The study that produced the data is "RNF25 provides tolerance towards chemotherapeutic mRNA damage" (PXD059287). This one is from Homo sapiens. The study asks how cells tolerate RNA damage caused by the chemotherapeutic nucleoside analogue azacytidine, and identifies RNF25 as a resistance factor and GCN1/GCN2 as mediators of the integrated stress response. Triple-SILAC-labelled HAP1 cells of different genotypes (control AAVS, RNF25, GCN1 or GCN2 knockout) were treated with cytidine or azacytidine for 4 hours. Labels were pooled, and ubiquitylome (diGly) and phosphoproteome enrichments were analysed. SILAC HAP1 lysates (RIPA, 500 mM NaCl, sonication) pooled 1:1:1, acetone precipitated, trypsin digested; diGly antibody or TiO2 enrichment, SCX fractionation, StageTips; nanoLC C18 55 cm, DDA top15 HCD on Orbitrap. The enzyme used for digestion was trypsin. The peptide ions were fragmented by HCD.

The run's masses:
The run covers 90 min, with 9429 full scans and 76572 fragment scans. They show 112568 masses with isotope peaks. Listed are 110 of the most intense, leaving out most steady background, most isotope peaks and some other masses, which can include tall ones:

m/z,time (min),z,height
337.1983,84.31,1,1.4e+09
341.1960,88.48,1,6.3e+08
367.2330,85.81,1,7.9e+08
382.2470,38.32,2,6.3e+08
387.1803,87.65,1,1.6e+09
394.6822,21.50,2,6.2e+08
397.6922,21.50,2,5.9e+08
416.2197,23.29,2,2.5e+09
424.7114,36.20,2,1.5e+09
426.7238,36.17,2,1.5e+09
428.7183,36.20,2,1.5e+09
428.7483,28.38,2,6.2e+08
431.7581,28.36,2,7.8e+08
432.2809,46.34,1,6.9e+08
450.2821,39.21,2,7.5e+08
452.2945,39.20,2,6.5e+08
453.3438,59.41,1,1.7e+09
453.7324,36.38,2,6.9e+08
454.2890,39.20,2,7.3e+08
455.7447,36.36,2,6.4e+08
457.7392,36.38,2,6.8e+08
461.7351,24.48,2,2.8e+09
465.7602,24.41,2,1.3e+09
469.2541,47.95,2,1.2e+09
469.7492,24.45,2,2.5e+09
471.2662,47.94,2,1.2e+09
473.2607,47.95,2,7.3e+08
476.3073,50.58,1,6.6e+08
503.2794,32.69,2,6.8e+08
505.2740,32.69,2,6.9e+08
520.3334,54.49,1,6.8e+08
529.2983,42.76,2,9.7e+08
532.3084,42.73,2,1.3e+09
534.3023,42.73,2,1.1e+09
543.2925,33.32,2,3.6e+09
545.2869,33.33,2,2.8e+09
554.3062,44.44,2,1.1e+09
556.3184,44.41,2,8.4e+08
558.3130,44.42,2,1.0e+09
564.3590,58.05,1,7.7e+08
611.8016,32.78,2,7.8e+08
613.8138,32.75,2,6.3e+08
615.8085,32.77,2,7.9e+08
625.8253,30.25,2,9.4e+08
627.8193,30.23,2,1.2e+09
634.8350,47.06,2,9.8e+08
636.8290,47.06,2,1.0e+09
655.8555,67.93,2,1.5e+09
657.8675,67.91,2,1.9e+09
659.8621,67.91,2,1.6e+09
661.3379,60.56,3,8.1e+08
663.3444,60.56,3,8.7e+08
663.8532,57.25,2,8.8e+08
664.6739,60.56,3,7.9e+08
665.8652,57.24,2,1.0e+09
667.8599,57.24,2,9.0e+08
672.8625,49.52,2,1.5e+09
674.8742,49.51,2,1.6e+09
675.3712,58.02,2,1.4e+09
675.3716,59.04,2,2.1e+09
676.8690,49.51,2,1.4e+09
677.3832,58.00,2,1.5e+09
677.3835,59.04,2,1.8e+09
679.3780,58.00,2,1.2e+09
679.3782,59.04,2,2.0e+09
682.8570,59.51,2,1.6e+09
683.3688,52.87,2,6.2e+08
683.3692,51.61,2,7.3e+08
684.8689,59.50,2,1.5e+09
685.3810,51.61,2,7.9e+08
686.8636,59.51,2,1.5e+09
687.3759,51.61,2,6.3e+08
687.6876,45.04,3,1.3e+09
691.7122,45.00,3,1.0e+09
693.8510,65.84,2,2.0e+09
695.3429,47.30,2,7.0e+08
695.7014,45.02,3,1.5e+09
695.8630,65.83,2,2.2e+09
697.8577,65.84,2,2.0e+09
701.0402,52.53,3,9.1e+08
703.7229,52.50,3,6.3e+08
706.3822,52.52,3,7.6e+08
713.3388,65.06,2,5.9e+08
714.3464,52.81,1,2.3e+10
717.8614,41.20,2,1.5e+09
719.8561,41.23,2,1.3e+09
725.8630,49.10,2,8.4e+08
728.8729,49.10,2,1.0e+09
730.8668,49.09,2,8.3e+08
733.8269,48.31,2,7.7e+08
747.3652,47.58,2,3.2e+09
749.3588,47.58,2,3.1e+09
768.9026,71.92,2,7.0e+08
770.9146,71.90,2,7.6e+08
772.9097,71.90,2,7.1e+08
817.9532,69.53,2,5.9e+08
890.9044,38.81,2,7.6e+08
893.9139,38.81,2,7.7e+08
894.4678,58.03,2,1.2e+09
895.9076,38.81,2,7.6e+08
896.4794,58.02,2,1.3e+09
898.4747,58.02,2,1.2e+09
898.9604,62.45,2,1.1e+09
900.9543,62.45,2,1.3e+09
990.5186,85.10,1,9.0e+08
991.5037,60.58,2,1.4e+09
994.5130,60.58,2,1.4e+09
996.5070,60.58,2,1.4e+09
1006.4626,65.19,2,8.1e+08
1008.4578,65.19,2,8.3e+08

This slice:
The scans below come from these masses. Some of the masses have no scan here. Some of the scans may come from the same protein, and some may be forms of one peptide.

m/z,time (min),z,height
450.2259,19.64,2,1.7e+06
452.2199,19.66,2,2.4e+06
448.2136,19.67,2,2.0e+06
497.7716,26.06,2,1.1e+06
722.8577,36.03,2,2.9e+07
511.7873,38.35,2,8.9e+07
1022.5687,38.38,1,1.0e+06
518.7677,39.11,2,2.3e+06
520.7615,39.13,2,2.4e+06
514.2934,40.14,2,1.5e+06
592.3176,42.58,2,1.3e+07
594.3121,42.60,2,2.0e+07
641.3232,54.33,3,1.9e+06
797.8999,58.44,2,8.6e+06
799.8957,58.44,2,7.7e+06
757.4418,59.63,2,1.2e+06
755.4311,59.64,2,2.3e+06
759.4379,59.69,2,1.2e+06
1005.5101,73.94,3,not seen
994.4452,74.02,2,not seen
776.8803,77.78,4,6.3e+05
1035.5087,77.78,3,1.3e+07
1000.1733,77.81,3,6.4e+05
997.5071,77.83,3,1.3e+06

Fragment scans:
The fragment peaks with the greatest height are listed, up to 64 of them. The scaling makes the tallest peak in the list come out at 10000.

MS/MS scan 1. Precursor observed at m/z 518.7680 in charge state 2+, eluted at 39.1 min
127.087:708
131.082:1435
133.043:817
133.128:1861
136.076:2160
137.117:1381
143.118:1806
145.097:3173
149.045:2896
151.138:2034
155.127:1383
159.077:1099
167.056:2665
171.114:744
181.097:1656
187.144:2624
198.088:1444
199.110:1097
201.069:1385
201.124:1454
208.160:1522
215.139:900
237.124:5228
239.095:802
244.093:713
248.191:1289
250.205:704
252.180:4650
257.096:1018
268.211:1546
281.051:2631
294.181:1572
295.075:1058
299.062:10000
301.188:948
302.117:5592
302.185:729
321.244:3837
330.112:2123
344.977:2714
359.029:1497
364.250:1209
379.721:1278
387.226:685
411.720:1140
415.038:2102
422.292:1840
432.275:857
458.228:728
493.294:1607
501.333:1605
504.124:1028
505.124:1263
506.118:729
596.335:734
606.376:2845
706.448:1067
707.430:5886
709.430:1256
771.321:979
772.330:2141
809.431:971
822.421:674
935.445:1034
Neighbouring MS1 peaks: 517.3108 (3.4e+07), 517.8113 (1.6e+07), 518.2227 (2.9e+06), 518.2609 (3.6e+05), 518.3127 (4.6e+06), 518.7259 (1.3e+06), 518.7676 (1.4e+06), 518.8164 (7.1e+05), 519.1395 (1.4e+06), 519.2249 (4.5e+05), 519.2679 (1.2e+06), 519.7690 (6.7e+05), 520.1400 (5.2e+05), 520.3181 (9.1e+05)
Marked peaks: {"151.138": "y1+ +K[+4.0251]", "250.205": "y2+ +V", "364.250": "y3+ +N", "493.294": "y4+ +E", "606.376": "y5+ +L", "707.430": "y6+ +T", "330.112": "b2+ +TC[+125.0477]", "133.128": "y1-H2O+", "302.117": "a2+"}
Sequence: TC[+125.0477]TLENVK[+4.0251] 0.90

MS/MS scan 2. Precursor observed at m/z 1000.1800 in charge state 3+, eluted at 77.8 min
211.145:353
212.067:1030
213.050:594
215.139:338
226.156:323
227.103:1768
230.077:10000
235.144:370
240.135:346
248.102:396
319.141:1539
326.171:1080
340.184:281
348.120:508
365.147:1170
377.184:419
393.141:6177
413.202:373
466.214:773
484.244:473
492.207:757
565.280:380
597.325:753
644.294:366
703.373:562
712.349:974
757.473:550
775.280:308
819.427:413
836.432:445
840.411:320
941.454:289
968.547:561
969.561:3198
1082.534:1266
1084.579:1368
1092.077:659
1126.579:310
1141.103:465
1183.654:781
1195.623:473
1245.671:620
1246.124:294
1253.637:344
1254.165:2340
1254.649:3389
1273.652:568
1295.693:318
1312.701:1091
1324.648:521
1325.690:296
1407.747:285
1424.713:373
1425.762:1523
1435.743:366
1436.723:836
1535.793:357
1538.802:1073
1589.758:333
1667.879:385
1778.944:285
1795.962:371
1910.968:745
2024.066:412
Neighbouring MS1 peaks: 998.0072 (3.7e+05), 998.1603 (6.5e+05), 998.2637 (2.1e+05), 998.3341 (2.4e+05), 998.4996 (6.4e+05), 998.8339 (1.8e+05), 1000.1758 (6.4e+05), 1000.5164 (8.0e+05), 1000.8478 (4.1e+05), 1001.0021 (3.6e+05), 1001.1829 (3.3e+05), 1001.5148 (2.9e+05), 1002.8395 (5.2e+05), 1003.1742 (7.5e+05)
Marked peaks: {"757.473": "y6+", "969.561": "y8+ +PD", "1084.579": "y9+ +D", "1183.654": "y10+ +V", "1312.701": "y11+ +E", "1425.762": "y12+ +I", "1667.879": "y14+ +EI", "1795.962": "y15+ +Q", "1910.968": "y16+ +D", "2024.066": "y17+ +L", "1141.103": "y20++ +VSA", "1254.165": "y22++ +PE", "230.077": "b2+ +DN", "393.141": "b3+ +Y", "492.207": "b4+ +V", "1424.713": "b25++", "1407.747": "y12-H2O+", "1778.944": "y15-NH3+", "212.067": "b2-H2O+", "213.050": "b2-NH3+", "365.147": "a3+", "227.103": "int(PE)", "326.171": "int(VPE)", "377.184": "int(NYV)", "413.202": "int(PEVS)", "484.244": "int(PEVSA)", "597.325": "int(PEVSAL)"}
Sequence: DNYVPEVSALDQEIIEVDPDTK[Label:2H(4)]EMLK[Label:2H(4)] 0.99

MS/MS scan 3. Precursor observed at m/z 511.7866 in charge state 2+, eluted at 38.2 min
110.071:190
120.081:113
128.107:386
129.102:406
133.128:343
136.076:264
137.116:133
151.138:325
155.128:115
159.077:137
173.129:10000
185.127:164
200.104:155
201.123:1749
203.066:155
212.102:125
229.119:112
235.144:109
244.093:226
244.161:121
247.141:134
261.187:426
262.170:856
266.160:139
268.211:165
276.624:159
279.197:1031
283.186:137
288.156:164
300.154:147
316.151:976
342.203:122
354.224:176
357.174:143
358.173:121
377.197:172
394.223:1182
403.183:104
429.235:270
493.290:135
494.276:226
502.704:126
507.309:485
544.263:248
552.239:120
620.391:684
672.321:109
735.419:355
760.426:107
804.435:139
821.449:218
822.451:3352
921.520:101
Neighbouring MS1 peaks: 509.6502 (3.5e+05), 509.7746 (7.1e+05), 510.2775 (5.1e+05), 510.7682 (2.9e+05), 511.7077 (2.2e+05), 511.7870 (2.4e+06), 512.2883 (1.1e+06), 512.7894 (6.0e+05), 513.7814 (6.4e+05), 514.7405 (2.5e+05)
Marked peaks: {"151.138": "y1+ +K[Label:2H(4)]", "279.197": "y2+ +Q", "394.223": "y3+ +D", "507.309": "y4+ +I", "620.391": "y5+ +L", "735.419": "y6+ +D", "822.451": "y7+ +S", "921.520": "y8+ +V", "201.123": "b2+ +TV", "288.156": "b3+ +S", "403.183": "b4+ +D", "133.128": "y1-H2O+", "261.187": "y2-H2O+", "262.170": "y2-NH3+", "377.197": "y3-NH3+", "804.435": "y7-H2O+", "173.129": "a2+", "203.066": "int(SD)", "229.119": "int(DL)", "244.093": "int(DQ)", "316.151": "int(SDL)", "342.203": "int(DLI)", "357.174": "int(IDQ)", "429.235": "int(SDLI)"}
Sequence: TVSDLIDQK[Label:2H(4)] 0.99

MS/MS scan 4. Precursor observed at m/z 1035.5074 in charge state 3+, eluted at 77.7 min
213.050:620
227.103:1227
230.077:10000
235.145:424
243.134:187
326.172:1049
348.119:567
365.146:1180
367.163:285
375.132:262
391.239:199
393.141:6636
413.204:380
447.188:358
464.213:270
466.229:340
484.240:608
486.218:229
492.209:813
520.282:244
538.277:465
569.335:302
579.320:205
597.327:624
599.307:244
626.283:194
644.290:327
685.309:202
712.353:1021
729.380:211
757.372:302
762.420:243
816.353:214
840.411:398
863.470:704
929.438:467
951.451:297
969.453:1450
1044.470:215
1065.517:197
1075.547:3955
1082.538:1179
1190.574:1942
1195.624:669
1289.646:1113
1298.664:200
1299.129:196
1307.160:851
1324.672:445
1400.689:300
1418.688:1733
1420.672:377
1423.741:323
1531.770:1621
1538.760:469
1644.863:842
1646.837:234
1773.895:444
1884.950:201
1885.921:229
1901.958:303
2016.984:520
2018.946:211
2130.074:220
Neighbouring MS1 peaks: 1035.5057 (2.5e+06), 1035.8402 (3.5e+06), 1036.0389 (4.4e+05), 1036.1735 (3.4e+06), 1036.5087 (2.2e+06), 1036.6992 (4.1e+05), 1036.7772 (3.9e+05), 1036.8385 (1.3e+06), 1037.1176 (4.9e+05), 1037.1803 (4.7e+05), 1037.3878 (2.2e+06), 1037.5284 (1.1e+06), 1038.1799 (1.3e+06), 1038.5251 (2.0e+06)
Compared with scan 2, the neutral mass is about 105.98 Da heavier. Recurring here: scan 2's b2+, b3+ and b4+. Shifted by that mass: that scan's y6+ to 863.470, y8+ to 1075.547, y9+ to 1190.574, y10+ to 1289.646, y11+ to 1418.688.
Marked peaks: {"391.239": "y3+ +MLK", "520.282": "y4+ +E", "762.420": "y5+ +K[GG]", "863.470": "y6+ +T", "1075.547": "y8+ +PD", "538.277": "y8++", "1190.574": "y9+ +D", "1289.646": "y10+ +V", "1418.688": "y11+ +E", "1531.770": "y12+ +I", "1644.863": "y13+ +I", "1773.895": "y14+ +E", "1901.958": "y15+ +Q", "2016.984": "y16+ +D", "2130.074": "y17+ +L", "1307.160": "y22++", "230.077": "b2+ +DN", "393.141": "b3+ +Y", "492.209": "b4+ +V", "1400.689": "y11-H2O+", "213.050": "b2-NH3+", "375.132": "b3-H2O+", "365.146": "a3+", "464.213": "a4+", "227.103": "int(PE)", "243.134": "int(EI)", "326.172": "int(VPE)", "413.204": "int(PEVS)", "484.240": "int(PEVSA)", "486.218": "int(LDQE)", "597.327": "int(PEVSAL)", "816.353": "int(PDTK[GG]EM)"}
Sequence: DNYVPEVSALDQEIIEVDPDTK[GG]EMLK 0.99

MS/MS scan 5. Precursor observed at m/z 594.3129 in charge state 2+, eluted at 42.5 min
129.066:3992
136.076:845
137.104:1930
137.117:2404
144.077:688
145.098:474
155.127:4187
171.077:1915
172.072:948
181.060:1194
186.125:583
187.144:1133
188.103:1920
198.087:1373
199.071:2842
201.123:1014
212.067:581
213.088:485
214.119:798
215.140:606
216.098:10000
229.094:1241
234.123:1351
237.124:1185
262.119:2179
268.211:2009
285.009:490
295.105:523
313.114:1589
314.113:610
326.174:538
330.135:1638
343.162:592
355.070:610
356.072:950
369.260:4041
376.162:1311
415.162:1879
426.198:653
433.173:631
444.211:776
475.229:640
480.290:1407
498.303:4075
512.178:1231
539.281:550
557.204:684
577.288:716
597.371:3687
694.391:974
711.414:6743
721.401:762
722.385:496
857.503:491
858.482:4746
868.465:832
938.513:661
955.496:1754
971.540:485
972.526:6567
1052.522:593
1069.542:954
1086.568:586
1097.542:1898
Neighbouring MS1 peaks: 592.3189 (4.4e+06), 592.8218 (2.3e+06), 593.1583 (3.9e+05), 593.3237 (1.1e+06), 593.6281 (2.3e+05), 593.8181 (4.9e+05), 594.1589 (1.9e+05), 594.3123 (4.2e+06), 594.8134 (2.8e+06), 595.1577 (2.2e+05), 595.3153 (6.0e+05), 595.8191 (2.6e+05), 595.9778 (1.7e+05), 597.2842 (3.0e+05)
Marked peaks: {"155.127": "y1+ +K[Label:13C(6)15N(2)]", "268.211": "y2+ +L", "369.260": "y3+ +T", "498.303": "y4+ +E", "597.371": "y5+ +V", "711.414": "y6+ +N", "858.482": "y7+ +F", "972.526": "y8+ +N", "1086.568": "y9+ +N", "216.098": "b2+ +TN", "137.117": "y1-H2O+", "480.290": "y4-H2O+", "694.391": "y6-NH3+", "955.496": "y8-NH3+", "1069.542": "y9-NH3+", "198.087": "b2-H2O+", "199.071": "b2-NH3+", "313.114": "b3-NH3+", "188.103": "a2+", "186.125": "int(NV-CO)", "187.144": "int(TL-CO)", "214.119": "int(NV)", "215.140": "int(TL)", "229.094": "int(NN)", "234.123": "int(NF-CO)", "262.119": "int(NF)", "343.162": "int(NVE)", "376.162": "int(NNF)", "444.211": "int(NVET)", "475.229": "int(NFNV)"}
Sequence: TNNFNVETLK[Label:13C(6)15N(2)] 0.99

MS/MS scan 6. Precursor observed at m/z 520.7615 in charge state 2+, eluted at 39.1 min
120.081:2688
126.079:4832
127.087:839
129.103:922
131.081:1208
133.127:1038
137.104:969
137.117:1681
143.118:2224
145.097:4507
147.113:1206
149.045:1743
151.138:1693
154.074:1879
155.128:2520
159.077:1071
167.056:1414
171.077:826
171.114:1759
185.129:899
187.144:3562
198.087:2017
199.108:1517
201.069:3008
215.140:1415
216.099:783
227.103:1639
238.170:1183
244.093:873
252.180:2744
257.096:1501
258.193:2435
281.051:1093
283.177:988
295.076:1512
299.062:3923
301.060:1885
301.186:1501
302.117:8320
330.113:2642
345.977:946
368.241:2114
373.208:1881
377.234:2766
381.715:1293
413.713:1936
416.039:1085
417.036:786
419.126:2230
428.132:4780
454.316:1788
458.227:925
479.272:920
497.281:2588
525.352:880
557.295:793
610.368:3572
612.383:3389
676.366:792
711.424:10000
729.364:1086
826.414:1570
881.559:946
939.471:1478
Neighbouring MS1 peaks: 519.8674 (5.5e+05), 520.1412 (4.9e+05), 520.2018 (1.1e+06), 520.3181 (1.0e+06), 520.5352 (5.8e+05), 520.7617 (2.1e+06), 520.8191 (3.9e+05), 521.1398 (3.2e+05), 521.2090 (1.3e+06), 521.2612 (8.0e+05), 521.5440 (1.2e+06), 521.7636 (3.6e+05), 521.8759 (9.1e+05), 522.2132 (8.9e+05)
Against scan 1, the neutral mass is about 3.99 Da heavier. The peaks in common include scan 1's b2+. Moved by the same mass: that scan's y1+ to 155.128, y3+ to 368.241, y4+ to 497.281, y5+ to 610.368, y6+ to 711.424.
Marked peaks: {"155.128": "y1+ +K[+8.0142]", "368.241": "y3+ +NV", "497.281": "y4+ +E", "610.368": "y5+ +L", "711.424": "y6+ +T", "939.471": "y7+ +C[+125.0477]", "330.113": "b2+ +TC[+125.0477]", "137.117": "y1-H2O+", "479.272": "y4-H2O+", "302.117": "a2+", "458.227": "int(TLEN)"}
Sequence: TC[+125.0477]TLENVK[+8.0142] 0.90

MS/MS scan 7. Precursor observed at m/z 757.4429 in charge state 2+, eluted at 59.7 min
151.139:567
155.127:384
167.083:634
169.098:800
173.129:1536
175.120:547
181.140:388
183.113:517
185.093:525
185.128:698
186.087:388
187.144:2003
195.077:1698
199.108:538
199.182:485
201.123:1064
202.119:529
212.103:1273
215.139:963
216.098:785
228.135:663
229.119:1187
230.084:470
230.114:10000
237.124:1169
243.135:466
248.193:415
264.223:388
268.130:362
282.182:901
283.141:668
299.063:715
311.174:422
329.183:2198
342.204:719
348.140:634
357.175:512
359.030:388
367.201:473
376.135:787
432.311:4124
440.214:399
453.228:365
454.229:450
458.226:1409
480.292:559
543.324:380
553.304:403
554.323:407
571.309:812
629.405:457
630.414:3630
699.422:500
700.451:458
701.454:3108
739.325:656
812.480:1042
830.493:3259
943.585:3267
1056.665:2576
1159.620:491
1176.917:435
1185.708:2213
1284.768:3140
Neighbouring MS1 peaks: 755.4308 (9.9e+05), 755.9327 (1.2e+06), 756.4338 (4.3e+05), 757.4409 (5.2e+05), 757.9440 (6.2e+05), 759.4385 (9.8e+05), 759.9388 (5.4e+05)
Marked peaks: {"151.139": "y1+ +K[Label:2H(4)]", "264.223": "y2+ +L", "432.311": "y4+ +PA", "630.414": "y6+ +PT", "701.454": "y7+ +A", "830.493": "y8+ +E", "943.585": "y9+ +L", "1056.665": "y10+ +L", "1185.708": "y11+ +E", "1284.768": "y12+ +V", "230.114": "b2+ +TQ", "329.183": "b3+ +V", "458.226": "b4+ +E", "571.309": "b5+ +L", "812.480": "y8-H2O+", "212.103": "b2-H2O+", "311.174": "b3-H2O+", "440.214": "b4-H2O+", "553.304": "b5-H2O+", "202.119": "a2+", "169.098": "int(AP)", "185.128": "int(AL)", "199.108": "int(PT)", "201.123": "int(VE-CO)", "215.139": "int(EL-CO)", "228.135": "int(QV)", "229.119": "int(VE)", "243.135": "int(EL)", "282.182": "int(PAL)", "342.204": "int(VEL)", "357.175": "int(QVE)", "367.201": "int(APTP)"}
Sequence: TQVELLEAPTPALK[Label:2H(4)] 0.99

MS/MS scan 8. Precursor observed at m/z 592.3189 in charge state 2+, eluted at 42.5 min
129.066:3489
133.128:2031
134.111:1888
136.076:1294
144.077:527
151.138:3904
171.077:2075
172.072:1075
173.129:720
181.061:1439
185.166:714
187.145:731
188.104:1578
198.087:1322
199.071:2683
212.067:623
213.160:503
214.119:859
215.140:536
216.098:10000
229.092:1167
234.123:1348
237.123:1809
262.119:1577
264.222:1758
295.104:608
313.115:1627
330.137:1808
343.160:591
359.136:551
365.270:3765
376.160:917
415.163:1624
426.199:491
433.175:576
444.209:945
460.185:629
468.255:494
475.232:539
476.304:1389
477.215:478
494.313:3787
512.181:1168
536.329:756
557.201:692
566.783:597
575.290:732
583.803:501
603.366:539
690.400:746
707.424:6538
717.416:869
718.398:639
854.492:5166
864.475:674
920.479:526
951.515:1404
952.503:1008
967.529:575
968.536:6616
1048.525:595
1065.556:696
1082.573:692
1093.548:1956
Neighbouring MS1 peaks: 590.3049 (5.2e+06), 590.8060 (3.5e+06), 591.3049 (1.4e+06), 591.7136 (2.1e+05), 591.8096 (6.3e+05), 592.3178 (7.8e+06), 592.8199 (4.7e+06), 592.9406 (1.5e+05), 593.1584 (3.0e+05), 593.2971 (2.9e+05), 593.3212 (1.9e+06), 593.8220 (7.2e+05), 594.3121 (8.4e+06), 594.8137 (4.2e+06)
Against scan 5, this peptide measures about 3.99 Da lighter. Recurring here: that scan's b2+. Shifted by that mass: scan 5's y1+ to 151.138, y2+ to 264.222, y3+ to 365.270, y4+ to 494.313, y6+ to 707.424.
Marked peaks: {"151.138": "y1+ +K[Label:2H(4)]", "264.222": "y2+ +L", "365.270": "y3+ +T", "494.313": "y4+ +E", "707.424": "y6+ +NV", "854.492": "y7+ +F", "968.536": "y8+ +N", "1082.573": "y9+ +N", "216.098": "b2+ +TN", "133.128": "y1-H2O+", "134.111": "y1-NH3+", "476.304": "y4-H2O+", "690.400": "y6-NH3+", "951.515": "y8-NH3+", "1065.556": "y9-NH3+", "198.087": "b2-H2O+", "199.071": "b2-NH3+", "313.115": "b3-NH3+", "460.185": "b4-NH3+", "188.104": "a2+", "583.803": "p-NH3++", "187.145": "int(TL-CO)", "214.119": "int(NV)", "215.140": "int(TL)", "229.092": "int(NN)", "234.123": "int(NF-CO)", "262.119": "int(NF)", "343.160": "int(NVE)", "376.160": "int(NNF)", "444.209": "int(NVET)", "475.232": "int(NFNV)"}
Sequence: TNNFNVETLK[Label:2H(4)] 0.99

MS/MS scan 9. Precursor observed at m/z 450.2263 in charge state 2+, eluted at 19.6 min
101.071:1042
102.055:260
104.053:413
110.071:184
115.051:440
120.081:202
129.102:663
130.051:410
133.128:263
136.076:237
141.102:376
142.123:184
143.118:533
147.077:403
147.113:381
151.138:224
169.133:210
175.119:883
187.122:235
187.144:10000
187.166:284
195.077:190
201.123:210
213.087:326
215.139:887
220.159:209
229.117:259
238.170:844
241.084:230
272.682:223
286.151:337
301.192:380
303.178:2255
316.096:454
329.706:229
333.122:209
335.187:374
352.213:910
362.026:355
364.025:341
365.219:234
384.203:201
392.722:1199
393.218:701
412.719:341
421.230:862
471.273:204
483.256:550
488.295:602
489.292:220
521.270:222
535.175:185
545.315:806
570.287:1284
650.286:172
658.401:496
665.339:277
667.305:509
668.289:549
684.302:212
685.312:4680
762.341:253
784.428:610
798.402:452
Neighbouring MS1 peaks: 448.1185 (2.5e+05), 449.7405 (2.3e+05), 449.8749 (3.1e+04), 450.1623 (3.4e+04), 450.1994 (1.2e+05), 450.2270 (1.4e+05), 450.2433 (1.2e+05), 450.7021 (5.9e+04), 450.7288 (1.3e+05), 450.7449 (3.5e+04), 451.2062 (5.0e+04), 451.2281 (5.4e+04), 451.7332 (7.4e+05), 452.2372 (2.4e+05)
Marked peaks: {"151.138": "y1+ +K[Label:2H(4)]", "238.170": "y2+ +S", "352.213": "y3+ +N", "483.256": "y4+ +M", "570.287": "y5+ +S", "685.312": "y6+ +D", "798.402": "y7+ +L", "215.139": "b2+ +TL", "133.128": "y1-H2O+", "220.159": "y2-H2O+", "335.187": "y3-NH3+", "667.305": "y6-H2O+", "668.289": "y6-NH3+", "187.144": "a2+", "201.123": "int(LD-CO)", "229.117": "int(LD)", "333.122": "int(SMN)", "104.053": "Imm-M"}
Sequence: TLDSMNSK[Label:2H(4)] 0.99

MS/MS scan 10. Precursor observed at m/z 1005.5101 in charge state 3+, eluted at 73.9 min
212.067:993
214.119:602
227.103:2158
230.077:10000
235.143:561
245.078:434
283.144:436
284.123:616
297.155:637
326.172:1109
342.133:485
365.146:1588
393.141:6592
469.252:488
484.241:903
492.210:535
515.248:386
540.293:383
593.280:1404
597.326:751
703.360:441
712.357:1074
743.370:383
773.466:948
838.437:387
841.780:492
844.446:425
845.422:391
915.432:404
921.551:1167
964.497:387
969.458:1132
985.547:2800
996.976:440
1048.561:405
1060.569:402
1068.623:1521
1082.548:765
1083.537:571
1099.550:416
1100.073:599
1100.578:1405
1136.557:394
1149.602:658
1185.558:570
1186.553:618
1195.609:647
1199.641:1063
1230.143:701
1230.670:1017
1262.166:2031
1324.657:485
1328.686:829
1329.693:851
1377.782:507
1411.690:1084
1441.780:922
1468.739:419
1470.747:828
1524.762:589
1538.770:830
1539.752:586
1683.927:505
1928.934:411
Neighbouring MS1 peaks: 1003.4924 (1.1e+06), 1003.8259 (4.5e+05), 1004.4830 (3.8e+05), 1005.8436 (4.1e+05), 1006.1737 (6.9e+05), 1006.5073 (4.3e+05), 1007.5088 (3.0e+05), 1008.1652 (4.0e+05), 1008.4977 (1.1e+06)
Relative to scan 2, this peptide measures about 15.99 Da heavier. The peaks in common include scan 2's b2+, b3+ and b4+. Shifted by that mass: that scan's y6+ to 773.466, y8+ to 985.547, y9+ to 1100.578, y10+ to 1199.641, y11+ to 1328.686.
Marked peaks: {"540.293": "y4+", "773.466": "y6+ +TK[Label:2H(4)]", "985.547": "y8+ +PD", "1100.578": "y9+ +D", "1199.641": "y10+ +V", "1328.686": "y11+ +E", "1441.780": "y12+ +I", "1262.166": "y22++", "230.077": "b2+ +DN", "393.141": "b3+ +Y", "492.210": "b4+ +V", "921.551": "y8-CH4SO+", "1082.548": "y9-H2O+", "1083.537": "y9-NH3+", "212.067": "b2-H2O+", "1185.558": "b11-H2O+", "365.146": "a3+", "227.103": "int(PE)", "326.172": "int(VPE)", "484.241": "int(PEVSA)", "597.326": "int(PEVSAL)", "1186.553": "b11-H2O+ M+1", "1329.693": "y11+ M+1"}
Sequence: DNYVPEVSALDQEIIEVDPDTK[Label:2H(4)]EM[Oxidation]LK[Label:2H(4)] 0.90

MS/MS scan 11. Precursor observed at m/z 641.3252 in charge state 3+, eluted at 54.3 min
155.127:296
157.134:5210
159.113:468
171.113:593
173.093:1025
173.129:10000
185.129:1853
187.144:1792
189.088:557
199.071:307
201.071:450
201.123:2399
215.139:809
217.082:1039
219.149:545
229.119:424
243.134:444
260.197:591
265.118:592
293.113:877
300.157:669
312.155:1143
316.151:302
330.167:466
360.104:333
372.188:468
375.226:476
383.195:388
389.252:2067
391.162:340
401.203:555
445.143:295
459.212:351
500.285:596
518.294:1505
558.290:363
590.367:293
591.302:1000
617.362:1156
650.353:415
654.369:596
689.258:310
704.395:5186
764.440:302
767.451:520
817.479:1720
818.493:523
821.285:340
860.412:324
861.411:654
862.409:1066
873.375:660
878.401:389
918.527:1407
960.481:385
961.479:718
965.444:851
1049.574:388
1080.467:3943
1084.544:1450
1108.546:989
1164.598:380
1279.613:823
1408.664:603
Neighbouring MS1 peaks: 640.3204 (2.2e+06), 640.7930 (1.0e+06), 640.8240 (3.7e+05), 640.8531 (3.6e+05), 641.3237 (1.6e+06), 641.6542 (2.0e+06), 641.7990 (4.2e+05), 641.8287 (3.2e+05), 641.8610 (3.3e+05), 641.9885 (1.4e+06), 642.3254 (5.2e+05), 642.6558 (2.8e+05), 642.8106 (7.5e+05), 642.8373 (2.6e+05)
Marked peaks: {"389.252": "y2+ +K[GG]K", "518.294": "y3+ +E", "617.362": "y4+ +V", "704.395": "y5+ +S", "817.479": "y6+ +I", "918.527": "y7+ +T", "1049.574": "y8+ +M", "1164.598": "y9+ +D", "1279.613": "y10+ +D", "1408.664": "y11+ +E", "185.129": "b2+ +AL", "300.157": "b3+ +D", "401.203": "b4+ +T", "500.285": "y3-H2O+", "860.412": "y14-H2O++", "383.195": "b4-H2O+", "157.134": "a2+", "961.479": "p++", "312.155": "int(LDT-H2O)", "316.151": "int(SVE)", "330.167": "int(LDT)", "360.104": "int(EDD)", "459.212": "int(DTLE)", "558.290": "int(SVEK[GG])"}
Sequence: ALDTLEDDMTISVEK[GG]K 0.85; or ALDTLEDDMTISVEKK[GG] 0.05

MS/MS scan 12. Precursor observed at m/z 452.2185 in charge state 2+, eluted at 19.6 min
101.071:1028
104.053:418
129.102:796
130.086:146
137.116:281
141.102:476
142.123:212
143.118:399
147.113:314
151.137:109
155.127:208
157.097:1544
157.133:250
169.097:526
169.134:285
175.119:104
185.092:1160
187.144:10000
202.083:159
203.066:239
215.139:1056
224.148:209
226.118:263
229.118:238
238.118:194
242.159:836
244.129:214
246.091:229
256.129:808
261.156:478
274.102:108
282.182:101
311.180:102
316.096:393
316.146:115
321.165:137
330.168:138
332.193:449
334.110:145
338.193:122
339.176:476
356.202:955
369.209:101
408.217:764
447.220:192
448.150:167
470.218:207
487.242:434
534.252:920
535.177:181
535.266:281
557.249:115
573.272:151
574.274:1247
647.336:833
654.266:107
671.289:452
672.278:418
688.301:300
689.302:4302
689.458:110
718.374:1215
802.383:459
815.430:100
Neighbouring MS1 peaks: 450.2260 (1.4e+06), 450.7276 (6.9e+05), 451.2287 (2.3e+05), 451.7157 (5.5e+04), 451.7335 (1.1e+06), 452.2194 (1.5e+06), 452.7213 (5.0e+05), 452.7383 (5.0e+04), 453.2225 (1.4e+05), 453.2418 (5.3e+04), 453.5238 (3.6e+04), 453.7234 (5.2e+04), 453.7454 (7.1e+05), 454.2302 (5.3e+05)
Relative to scan 9, the neutral mass is about 3.98 Da heavier. The peaks in common include scan 9's b2+. Shifted by that mass: that scan's y1+ to 155.127, y2+ to 242.159, y3+ to 356.202, y4+ to 487.242, y5+ to 574.274.
Marked peaks: {"155.127": "y1+ +K[Label:13C(6)15N(2)]", "242.159": "y2+ +S", "356.202": "y3+ +N", "487.242": "y4+ +M", "574.274": "y5+ +S", "689.302": "y6+ +D", "802.383": "y7+ +L", "215.139": "b2+ +TL", "330.168": "b3+ +D", "137.116": "y1-H2O+", "224.148": "y2-H2O+", "338.193": "y3-H2O+", "339.176": "y3-NH3+", "470.218": "y4-NH3+", "557.249": "y5-NH3+", "671.289": "y6-H2O+", "672.278": "y6-NH3+", "187.144": "a2+", "202.083": "int(NS)", "203.066": "int(DS)", "229.118": "int(LD)", "246.091": "int(MN)", "316.096": "int(DSM-H2O)", "334.110": "int(DSM)", "448.150": "int(DSMN)", "104.053": "Imm-M"}
Sequence: TLDSMNSK[Label:13C(6)15N(2)] 0.99

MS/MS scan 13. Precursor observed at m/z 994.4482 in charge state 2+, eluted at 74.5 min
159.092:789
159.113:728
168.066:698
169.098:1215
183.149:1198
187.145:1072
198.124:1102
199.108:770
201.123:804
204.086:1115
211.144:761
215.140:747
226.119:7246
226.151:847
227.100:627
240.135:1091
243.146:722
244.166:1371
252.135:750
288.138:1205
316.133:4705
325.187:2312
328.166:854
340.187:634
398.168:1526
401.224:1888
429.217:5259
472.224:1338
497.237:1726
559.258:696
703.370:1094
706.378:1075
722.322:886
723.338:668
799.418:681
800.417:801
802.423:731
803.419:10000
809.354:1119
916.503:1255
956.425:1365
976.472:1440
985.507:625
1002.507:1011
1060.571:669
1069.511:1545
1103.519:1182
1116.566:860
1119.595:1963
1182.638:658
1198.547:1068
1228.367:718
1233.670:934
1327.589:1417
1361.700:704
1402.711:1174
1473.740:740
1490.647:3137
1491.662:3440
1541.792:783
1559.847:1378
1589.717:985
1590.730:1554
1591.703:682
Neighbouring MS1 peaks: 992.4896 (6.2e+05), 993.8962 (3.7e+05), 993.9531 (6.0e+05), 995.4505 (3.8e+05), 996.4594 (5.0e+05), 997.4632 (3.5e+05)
Marked peaks: {"244.166": "y2+ +PK", "472.224": "y3+ +C[+125.0477]", "559.258": "y4+ +S", "722.322": "y5+ +Y", "809.354": "y6+ +S", "956.425": "y7+ +F", "1069.511": "y8+ +L", "1198.547": "y9+ +E", "1327.589": "y10+ +E", "1490.647": "y11+ +Y", "1589.717": "y12+ +V", "398.168": "b4+", "497.237": "b5+ +V", "1491.662": "y11+ M+1", "1590.730": "y12+ M+1"}
Sequence: GDPQVYEELFSYSC[+125.0477]PK via the M+1 peak 0.90

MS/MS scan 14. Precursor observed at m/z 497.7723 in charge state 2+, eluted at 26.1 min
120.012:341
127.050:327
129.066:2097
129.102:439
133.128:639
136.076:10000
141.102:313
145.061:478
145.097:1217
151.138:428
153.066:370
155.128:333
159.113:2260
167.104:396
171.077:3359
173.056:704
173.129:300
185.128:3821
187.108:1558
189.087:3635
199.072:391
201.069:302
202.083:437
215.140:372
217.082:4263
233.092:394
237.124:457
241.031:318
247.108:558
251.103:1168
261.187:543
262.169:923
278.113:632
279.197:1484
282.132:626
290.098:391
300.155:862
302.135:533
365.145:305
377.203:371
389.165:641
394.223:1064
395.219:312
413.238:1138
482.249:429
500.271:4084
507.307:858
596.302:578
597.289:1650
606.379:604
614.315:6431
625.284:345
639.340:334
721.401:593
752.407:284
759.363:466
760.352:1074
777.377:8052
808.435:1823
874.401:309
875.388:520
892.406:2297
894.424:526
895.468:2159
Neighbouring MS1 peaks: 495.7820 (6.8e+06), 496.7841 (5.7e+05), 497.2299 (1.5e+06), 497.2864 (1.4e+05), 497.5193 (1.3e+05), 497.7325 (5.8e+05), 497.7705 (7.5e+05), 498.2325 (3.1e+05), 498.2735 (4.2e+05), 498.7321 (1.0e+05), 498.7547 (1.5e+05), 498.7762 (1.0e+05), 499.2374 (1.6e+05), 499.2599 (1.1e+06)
Marked peaks: {"151.138": "y1+ +K[Label:2H(4)]", "279.197": "y2+ +Q", "394.223": "y3+ +D", "507.307": "y4+ +I", "606.379": "y5+ +V", "721.401": "y6+ +D", "808.435": "y7+ +S", "895.468": "y8+ +S", "187.108": "b2+ +VS", "389.165": "b4+ +SD", "133.128": "y1-H2O+", "261.187": "y2-H2O+", "262.169": "y2-NH3+", "159.113": "a2+"}
Sequence: VSSDVIDQK[Label:2H(4)] 0.99

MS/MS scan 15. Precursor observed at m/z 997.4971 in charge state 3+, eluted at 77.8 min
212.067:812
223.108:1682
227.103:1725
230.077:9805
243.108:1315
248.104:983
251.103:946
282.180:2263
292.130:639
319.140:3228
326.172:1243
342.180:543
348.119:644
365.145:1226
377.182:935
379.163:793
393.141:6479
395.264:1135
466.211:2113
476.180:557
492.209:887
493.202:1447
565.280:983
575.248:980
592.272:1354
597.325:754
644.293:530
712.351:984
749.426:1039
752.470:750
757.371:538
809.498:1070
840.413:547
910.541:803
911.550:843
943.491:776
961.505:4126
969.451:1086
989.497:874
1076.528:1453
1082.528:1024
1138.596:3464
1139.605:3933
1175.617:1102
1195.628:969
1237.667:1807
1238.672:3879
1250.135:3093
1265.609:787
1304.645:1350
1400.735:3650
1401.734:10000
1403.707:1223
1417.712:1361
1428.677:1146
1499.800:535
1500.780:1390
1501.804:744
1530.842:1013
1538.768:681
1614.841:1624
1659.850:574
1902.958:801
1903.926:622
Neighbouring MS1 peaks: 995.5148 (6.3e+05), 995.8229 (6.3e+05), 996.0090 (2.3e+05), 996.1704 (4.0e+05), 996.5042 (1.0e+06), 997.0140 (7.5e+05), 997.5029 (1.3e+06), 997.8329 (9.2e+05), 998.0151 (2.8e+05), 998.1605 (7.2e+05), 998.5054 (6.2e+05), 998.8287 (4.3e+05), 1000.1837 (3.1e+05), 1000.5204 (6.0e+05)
Compared with scan 2, this peptide measures about 8.05 Da lighter. Recurring here: that scan's b2+, b3+ and b4+. Shifted by that mass: scan 2's y6+ to 749.426, y8+ to 961.505, y9+ to 1076.528, y10+ to 1175.617, y11+ to 1304.645.
Marked peaks: {"749.426": "y6+", "961.505": "y8+ +PD", "1076.528": "y9+ +D", "1175.617": "y10+ +V", "1304.645": "y11+ +E", "1417.712": "y12+ +I", "1659.850": "y14+ +EI", "1902.958": "y16+ +DQ", "1250.135": "y22++", "230.077": "b2+ +DN", "393.141": "b3+ +Y", "492.209": "b4+ +V", "943.491": "y8-H2O+", "212.067": "b2-H2O+", "365.145": "a3+", "326.172": "int(VPE)", "377.182": "int(NYV)", "597.325": "int(PEVSAL)"}
Sequence: DNYVPEVSALDQEIIEVDPDTKEMLK 0.90

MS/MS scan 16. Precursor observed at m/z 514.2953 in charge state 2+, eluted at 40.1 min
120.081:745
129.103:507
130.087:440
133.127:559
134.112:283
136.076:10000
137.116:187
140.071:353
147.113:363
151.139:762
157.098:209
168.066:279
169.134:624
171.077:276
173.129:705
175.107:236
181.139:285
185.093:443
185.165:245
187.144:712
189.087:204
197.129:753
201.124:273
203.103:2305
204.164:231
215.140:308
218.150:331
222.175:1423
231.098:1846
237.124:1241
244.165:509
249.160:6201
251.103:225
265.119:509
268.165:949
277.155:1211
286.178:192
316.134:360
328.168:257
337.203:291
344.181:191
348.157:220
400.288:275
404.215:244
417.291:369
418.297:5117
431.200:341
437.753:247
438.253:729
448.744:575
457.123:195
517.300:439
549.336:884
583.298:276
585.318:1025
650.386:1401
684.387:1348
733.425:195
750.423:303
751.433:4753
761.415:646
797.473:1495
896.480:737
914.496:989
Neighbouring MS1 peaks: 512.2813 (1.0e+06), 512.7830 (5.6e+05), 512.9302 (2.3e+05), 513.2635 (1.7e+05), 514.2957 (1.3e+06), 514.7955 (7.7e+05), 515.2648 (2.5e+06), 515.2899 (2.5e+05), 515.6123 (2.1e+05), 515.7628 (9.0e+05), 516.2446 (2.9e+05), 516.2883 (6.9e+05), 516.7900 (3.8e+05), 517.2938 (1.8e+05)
Marked peaks: {"151.139": "y1+ +K[Label:2H(4)]", "222.175": "y2+ +A", "418.297": "y4+ +PV", "549.336": "y5+ +M", "650.386": "y6+ +T", "751.433": "y7+ +T", "914.496": "y8+ +Y", "277.155": "b2+ +LY", "133.127": "y1-H2O+", "134.112": "y1-NH3+", "204.164": "y2-H2O+", "400.288": "y4-H2O+", "733.425": "y7-H2O+", "896.480": "y8-H2O+", "448.744": "y8-H2O++", "249.160": "a2+", "169.134": "int(PV-CO)", "175.107": "int(TT-CO)", "185.093": "int(TT-H2O)", "197.129": "int(PV)", "203.103": "int(TT)", "237.124": "int(YT-CO)", "265.119": "int(YT)", "268.165": "int(PVA)", "328.168": "int(MPV)", "431.200": "int(TTMP)", "136.076": "Imm-Y"}
Sequence: LYTTMPVAK[Label:2H(4)] 0.99

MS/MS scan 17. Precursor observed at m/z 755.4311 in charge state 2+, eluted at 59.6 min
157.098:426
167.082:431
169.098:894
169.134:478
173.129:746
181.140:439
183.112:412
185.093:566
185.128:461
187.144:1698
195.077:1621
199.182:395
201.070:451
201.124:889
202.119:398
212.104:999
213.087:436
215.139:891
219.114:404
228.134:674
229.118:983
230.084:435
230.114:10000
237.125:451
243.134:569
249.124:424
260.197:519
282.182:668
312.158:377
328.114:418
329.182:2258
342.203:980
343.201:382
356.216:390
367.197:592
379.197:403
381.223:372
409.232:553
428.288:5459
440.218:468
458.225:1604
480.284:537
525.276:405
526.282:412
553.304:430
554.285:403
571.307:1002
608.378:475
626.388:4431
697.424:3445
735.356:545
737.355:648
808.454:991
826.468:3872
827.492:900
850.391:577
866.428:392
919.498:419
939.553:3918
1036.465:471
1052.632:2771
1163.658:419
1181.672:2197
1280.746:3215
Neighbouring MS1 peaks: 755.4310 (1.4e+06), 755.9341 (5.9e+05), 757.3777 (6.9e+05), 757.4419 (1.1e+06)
Against scan 7, this peptide measures about 4.02 Da lighter. Recurring here: that scan's b2+, b3+, b4+ and b5+. Shifted by that mass: scan 7's y2+ to 260.197, y4+ to 428.288, y6+ to 626.388, y7+ to 697.424, y8+ to 826.468.
Marked peaks: {"260.197": "y2+ +LK", "428.288": "y4+ +PA", "626.388": "y6+ +PT", "697.424": "y7+ +A", "826.468": "y8+ +E", "939.553": "y9+ +L", "1052.632": "y10+ +L", "1181.672": "y11+ +E", "1280.746": "y12+ +V", "230.114": "b2+ +TQ", "329.182": "b3+ +V", "458.225": "b4+ +E", "571.307": "b5+ +L", "608.378": "y6-H2O+", "808.454": "y8-H2O+", "1163.658": "y11-H2O+", "212.104": "b2-H2O+", "213.087": "b2-NH3+", "312.158": "b3-NH3+", "440.218": "b4-H2O+", "553.304": "b5-H2O+", "554.285": "b5-NH3+", "202.119": "a2+", "169.098": "int(AP)", "185.128": "int(AL)", "201.124": "int(VE-CO)", "215.139": "int(EL-CO)", "228.134": "int(QV)", "229.118": "int(VE)", "243.134": "int(EL)", "282.182": "int(PAL)", "342.203": "int(VEL)", "356.216": "int(ELL)", "367.197": "int(APTP)", "480.284": "int(PTPAL)"}
Sequence: TQVELLEAPTPALK 0.99

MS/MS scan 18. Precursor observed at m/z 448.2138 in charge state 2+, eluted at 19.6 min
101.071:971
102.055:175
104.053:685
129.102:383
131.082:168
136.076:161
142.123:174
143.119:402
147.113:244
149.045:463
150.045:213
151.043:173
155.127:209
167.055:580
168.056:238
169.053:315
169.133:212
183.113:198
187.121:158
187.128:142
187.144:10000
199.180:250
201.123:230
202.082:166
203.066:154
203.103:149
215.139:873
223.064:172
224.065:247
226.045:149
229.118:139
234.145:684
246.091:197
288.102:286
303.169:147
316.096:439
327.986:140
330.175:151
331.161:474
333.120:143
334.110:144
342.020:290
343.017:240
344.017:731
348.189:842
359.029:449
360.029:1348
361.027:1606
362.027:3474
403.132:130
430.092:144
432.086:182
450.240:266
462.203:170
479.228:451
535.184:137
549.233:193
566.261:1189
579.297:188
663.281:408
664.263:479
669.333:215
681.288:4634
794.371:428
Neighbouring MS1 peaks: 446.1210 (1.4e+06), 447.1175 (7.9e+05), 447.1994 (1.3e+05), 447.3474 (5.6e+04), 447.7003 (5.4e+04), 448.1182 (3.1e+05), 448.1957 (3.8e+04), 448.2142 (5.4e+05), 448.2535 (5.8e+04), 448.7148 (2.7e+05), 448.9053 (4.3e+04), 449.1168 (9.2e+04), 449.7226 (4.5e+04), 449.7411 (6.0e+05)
Compared with scan 9, the neutral mass is about 4.02 Da lighter. Shared peaks include that scan's b2+. Moved by the same mass: that scan's y1+ to 147.113, y2+ to 234.145, y3+ to 348.189, y4+ to 479.228, y5+ to 566.261.
Marked peaks: {"147.113": "y1+ +K", "234.145": "y2+ +S", "348.189": "y3+ +N", "479.228": "y4+ +M", "566.261": "y5+ +S", "681.288": "y6+ +D", "794.371": "y7+ +L", "215.139": "b2+ +TL", "129.102": "y1-H2O+", "330.175": "y3-H2O+", "331.161": "y3-NH3+", "462.203": "y4-NH3+", "549.233": "y5-NH3+", "663.281": "y6-H2O+", "664.263": "y6-NH3+", "187.144": "a2+", "201.123": "int(LD-CO)", "202.082": "int(NS)", "203.066": "int(DS)", "229.118": "int(LD)", "246.091": "int(MN)", "316.096": "int(DSM-H2O)", "333.120": "int(SMN)", "334.110": "int(DSM)", "104.053": "Imm-M"}
Sequence: TLDSMNSK 0.99

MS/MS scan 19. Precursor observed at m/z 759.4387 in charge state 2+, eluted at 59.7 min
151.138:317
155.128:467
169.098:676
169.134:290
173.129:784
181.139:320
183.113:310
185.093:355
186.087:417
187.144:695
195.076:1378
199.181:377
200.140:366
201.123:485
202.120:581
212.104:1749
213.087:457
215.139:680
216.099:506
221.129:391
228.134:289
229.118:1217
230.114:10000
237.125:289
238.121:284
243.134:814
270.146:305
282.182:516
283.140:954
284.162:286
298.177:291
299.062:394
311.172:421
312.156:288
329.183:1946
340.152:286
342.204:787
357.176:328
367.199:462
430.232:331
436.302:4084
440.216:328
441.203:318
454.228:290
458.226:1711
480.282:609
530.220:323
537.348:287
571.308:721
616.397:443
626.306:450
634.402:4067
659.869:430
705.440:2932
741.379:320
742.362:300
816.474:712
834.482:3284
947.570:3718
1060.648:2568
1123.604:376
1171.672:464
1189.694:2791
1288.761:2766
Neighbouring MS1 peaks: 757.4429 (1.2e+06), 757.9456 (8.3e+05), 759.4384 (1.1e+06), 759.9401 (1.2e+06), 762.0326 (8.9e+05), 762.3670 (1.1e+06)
Relative to scan 17, this peptide measures about 8.02 Da heavier. Shared peaks include scan 17's b2+, b3+, b4+ and b5+. Moved by the same mass: scan 17's y4+ to 436.302, y6+ to 634.402, y7+ to 705.440, y8+ to 834.482, y9+ to 947.570.
Marked peaks: {"155.128": "y1+ +K[Label:13C(6)15N(2)]", "436.302": "y4+ +PAL", "537.348": "y5+ +T", "634.402": "y6+ +P", "705.440": "y7+ +A", "834.482": "y8+ +E", "947.570": "y9+ +L", "1060.648": "y10+ +L", "1189.694": "y11+ +E", "1288.761": "y12+ +V", "230.114": "b2+ +TQ", "329.183": "b3+ +V", "458.226": "b4+ +E", "571.308": "b5+ +L", "616.397": "y6-H2O+", "816.474": "y8-H2O+", "212.104": "b2-H2O+", "213.087": "b2-NH3+", "311.172": "b3-H2O+", "312.156": "b3-NH3+", "440.216": "b4-H2O+", "441.203": "b4-NH3+", "202.120": "a2+", "430.232": "a4+", "169.098": "int(AP)", "200.140": "int(QV-CO)", "201.123": "int(VE-CO)", "215.139": "int(EL-CO)", "228.134": "int(QV)", "229.118": "int(VE)", "243.134": "int(EL)", "270.146": "int(APT)", "282.182": "int(PAL)", "342.204": "int(VEL)", "357.176": "int(QVE)", "367.199": "int(APTP)", "480.282": "int(PTPAL)"}
Sequence: TQVELLEAPTPALK[Label:13C(6)15N(2)] 0.99

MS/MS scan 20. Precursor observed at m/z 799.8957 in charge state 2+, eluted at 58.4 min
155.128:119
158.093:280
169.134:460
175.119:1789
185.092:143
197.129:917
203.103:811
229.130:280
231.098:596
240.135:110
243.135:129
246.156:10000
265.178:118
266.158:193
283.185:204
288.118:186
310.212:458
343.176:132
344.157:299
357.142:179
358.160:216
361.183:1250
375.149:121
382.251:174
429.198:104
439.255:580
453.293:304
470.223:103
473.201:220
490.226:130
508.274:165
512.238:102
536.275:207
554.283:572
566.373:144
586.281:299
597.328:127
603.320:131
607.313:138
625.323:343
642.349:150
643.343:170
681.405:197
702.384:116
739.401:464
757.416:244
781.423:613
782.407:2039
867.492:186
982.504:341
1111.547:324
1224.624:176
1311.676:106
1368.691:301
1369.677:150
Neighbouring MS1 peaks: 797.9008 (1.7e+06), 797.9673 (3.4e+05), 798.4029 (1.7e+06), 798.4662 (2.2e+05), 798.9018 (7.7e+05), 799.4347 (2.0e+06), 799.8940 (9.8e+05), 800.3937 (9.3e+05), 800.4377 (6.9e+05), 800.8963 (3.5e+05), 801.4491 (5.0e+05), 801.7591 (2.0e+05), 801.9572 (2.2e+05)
Marked peaks: {"155.128": "y1+ +K[Label:13C(6)15N(2)]", "283.185": "y2+ +Q", "382.251": "y3+ +V", "453.293": "y4+ +A", "566.373": "y5+ +I", "681.405": "y6+ +D", "867.492": "y7+ +W", "982.504": "y8+ +D", "1111.547": "y9+ +E", "1224.624": "y10+ +L", "1311.676": "y11+ +S", "1368.691": "y12+ +G", "231.098": "b2+ +TE", "288.118": "b3+ +G", "375.149": "b4+ +S", "266.158": "y2-NH3+", "357.142": "b4-H2O+", "470.223": "b5-H2O+", "203.103": "a2+"}
Sequence: TEGSLEDWDIAVQK[Label:13C(6)15N(2)] 0.99

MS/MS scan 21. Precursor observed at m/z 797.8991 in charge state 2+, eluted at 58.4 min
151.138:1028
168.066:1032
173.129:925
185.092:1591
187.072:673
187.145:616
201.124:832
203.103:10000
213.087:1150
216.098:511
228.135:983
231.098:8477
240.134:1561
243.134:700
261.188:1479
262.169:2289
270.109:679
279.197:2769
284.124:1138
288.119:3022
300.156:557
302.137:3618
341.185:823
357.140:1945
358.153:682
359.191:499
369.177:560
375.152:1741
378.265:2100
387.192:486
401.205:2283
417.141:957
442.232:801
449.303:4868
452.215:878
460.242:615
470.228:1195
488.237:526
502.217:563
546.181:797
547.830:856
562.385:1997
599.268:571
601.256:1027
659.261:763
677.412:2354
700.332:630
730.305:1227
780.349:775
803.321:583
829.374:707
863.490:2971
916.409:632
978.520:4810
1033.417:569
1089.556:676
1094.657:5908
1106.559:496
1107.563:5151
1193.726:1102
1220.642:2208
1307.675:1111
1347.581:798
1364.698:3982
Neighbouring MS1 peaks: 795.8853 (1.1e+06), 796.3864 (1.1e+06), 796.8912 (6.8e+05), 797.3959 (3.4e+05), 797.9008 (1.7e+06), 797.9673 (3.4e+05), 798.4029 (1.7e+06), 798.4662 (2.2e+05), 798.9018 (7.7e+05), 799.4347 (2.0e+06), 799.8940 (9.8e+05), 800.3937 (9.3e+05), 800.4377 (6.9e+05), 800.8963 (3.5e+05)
Compared with scan 20, this peptide measures about 3.99 Da lighter. Recurring here: that scan's b2+, b3+ and b4+. Shifted by that mass: that scan's y1+ to 151.138, y2+ to 279.197, y3+ to 378.265, y4+ to 449.303, y5+ to 562.385.
Marked peaks: {"151.138": "y1+ +K[Label:2H(4)]", "279.197": "y2+ +Q", "378.265": "y3+ +V", "449.303": "y4+ +A", "562.385": "y5+ +I", "677.412": "y6+ +D", "863.490": "y7+ +W", "978.520": "y8+ +D", "1107.563": "y9+ +E", "1220.642": "y10+ +L", "1307.675": "y11+ +S", "1364.698": "y12+ +G", "231.098": "b2+ +TE", "288.119": "b3+ +G", "375.152": "b4+ +S", "488.237": "b5+ +L", "1033.417": "b9+", "261.188": "y2-H2O+", "262.169": "y2-NH3+", "1089.556": "y9-H2O+", "213.087": "b2-H2O+", "270.109": "b3-H2O+", "357.140": "b4-H2O+", "470.228": "b5-H2O+", "599.268": "b6-H2O+", "203.103": "a2+", "460.242": "a5+", "173.129": "int(SL-CO)", "187.072": "int(EG)", "201.124": "int(SL)", "228.135": "int(VQ)", "243.134": "int(LE)", "300.156": "int(DIA)", "417.141": "int(DWD)", "546.181": "int(EDWD)"}
Sequence: TEGSLEDWDIAVQK[Label:2H(4)] 0.99

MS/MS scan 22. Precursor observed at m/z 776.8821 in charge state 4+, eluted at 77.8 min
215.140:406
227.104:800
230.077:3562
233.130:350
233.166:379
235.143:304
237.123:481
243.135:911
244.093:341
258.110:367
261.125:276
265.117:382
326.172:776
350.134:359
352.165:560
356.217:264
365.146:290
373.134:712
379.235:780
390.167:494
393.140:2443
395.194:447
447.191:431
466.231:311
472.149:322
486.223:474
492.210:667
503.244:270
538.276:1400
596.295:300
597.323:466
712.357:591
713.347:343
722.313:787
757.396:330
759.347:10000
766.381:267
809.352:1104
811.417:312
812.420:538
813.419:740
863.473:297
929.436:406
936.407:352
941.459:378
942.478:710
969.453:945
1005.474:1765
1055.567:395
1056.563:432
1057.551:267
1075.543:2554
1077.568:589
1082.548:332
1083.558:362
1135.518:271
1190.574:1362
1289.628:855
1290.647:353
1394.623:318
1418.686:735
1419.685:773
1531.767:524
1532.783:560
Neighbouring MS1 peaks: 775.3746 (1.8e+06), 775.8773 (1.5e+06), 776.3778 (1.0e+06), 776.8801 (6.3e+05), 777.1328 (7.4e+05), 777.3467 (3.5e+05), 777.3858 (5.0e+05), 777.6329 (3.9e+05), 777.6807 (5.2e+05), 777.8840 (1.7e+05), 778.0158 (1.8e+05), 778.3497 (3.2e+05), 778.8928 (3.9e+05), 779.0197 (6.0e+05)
Marked peaks: {"863.473": "y6+", "1075.543": "y8+ +PD", "538.276": "y8++", "1190.574": "y9+ +D", "1289.628": "y10+ +V", "1418.686": "y11+ +E", "1531.767": "y12+ +I", "766.381": "y12++", "230.077": "b2+ +DN", "393.140": "b3+ +Y", "492.210": "b4+ +V", "942.478": "y15-H2O++", "365.146": "a3+", "326.172": "int(VPE)", "356.217": "int(EII)", "373.134": "int(DQE)", "486.223": "int(LDQE)", "597.323": "int(PEVSAL)", "1419.685": "y11+ M+1", "1532.783": "y12+ M+1"}
Sequence: DNYVPEVSALDQEIIEVDPDTKEMLK[GG] 0.50; or DNYVPEVSALDQEIIEVDPDTK[GG]EMLK 0.40

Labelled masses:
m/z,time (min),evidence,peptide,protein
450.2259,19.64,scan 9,TLDSMNSK[Label:2H(4)],GYS1
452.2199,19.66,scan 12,TLDSMNSK[Label:13C(6)15N(2)],GYS1
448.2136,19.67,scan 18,TLDSMNSK,GYS1
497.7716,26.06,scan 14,VSSDVIDQK[Label:2H(4)],EIF3L
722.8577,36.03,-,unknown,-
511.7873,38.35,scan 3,TVSDLIDQK[Label:2H(4)],EIF3L
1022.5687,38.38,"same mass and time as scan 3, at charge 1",TVSDLIDQK[Label:2H(4)],EIF3L
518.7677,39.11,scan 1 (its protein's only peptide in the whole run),TC[+125.0477]TLENVK[+4.0251],GFPT2 (rests on one peptide)
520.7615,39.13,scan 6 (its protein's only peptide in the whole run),TC[+125.0477]TLENVK[+8.0142],GFPT2 (rests on one peptide)
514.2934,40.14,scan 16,LYTTMPVAK[Label:2H(4)],EIF3L
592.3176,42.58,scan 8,TNNFNVETLK[Label:2H(4)],GYS1 (or a close relative)
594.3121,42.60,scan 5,TNNFNVETLK[Label:13C(6)15N(2)],GYS1 (or a close relative)
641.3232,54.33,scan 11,ALDTLEDDMTISVEK[GG]K (site uncertain),FDFT1
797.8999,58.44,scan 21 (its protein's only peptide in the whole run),TEGSLEDWDIAVQK[Label:2H(4)],SART3 (rests on one peptide)
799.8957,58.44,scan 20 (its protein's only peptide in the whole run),TEGSLEDWDIAVQK[Label:13C(6)15N(2)],SART3 (rests on one peptide)
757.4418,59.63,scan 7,TQVELLEAPTPALK[Label:2H(4)],GYS1
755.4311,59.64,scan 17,TQVELLEAPTPALK,GYS1
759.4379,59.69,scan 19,TQVELLEAPTPALK[Label:13C(6)15N(2)],GYS1
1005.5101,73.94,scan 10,DNYVPEVSALDQEIIEVDPDTK[Label:2H(4)]EM[Oxidation]LK[Label:2H(4)],RPS17
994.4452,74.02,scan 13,GDPQVYEELFSYSC[+125.0477]PK via the M+1 peak,EIF3L
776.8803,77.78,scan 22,DNYVPEVSALDQEIIEVDPDTKEMLK[GG] (site uncertain),RPS17
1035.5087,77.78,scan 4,DNYVPEVSALDQEIIEVDPDTK[GG]EMLK,RPS17
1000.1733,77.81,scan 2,DNYVPEVSALDQEIIEVDPDTK[Label:2H(4)]EMLK[Label:2H(4)],RPS17
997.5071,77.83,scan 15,DNYVPEVSALDQEIIEVDPDTKEMLK,RPS17

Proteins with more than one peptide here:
- Scans 3, 13, 14 and 16: 4 peptides of Eukaryotic translation initiation factor 3 subunit L (EIF3L, Q9Y262). These scans cover residues 62-70, 79-87, 404-419 and 466-474 of its 564 residues.
- Scans 5, 7, 8, 9, 12, 17, 18 and 19: 3 peptides of Glycogen [starch] synthase, muscle (GYS1, P13807). These scans cover residues 75-88, 90-97 and 372-381 of its 737 residues. 1 of the peptides could also come from a close relative.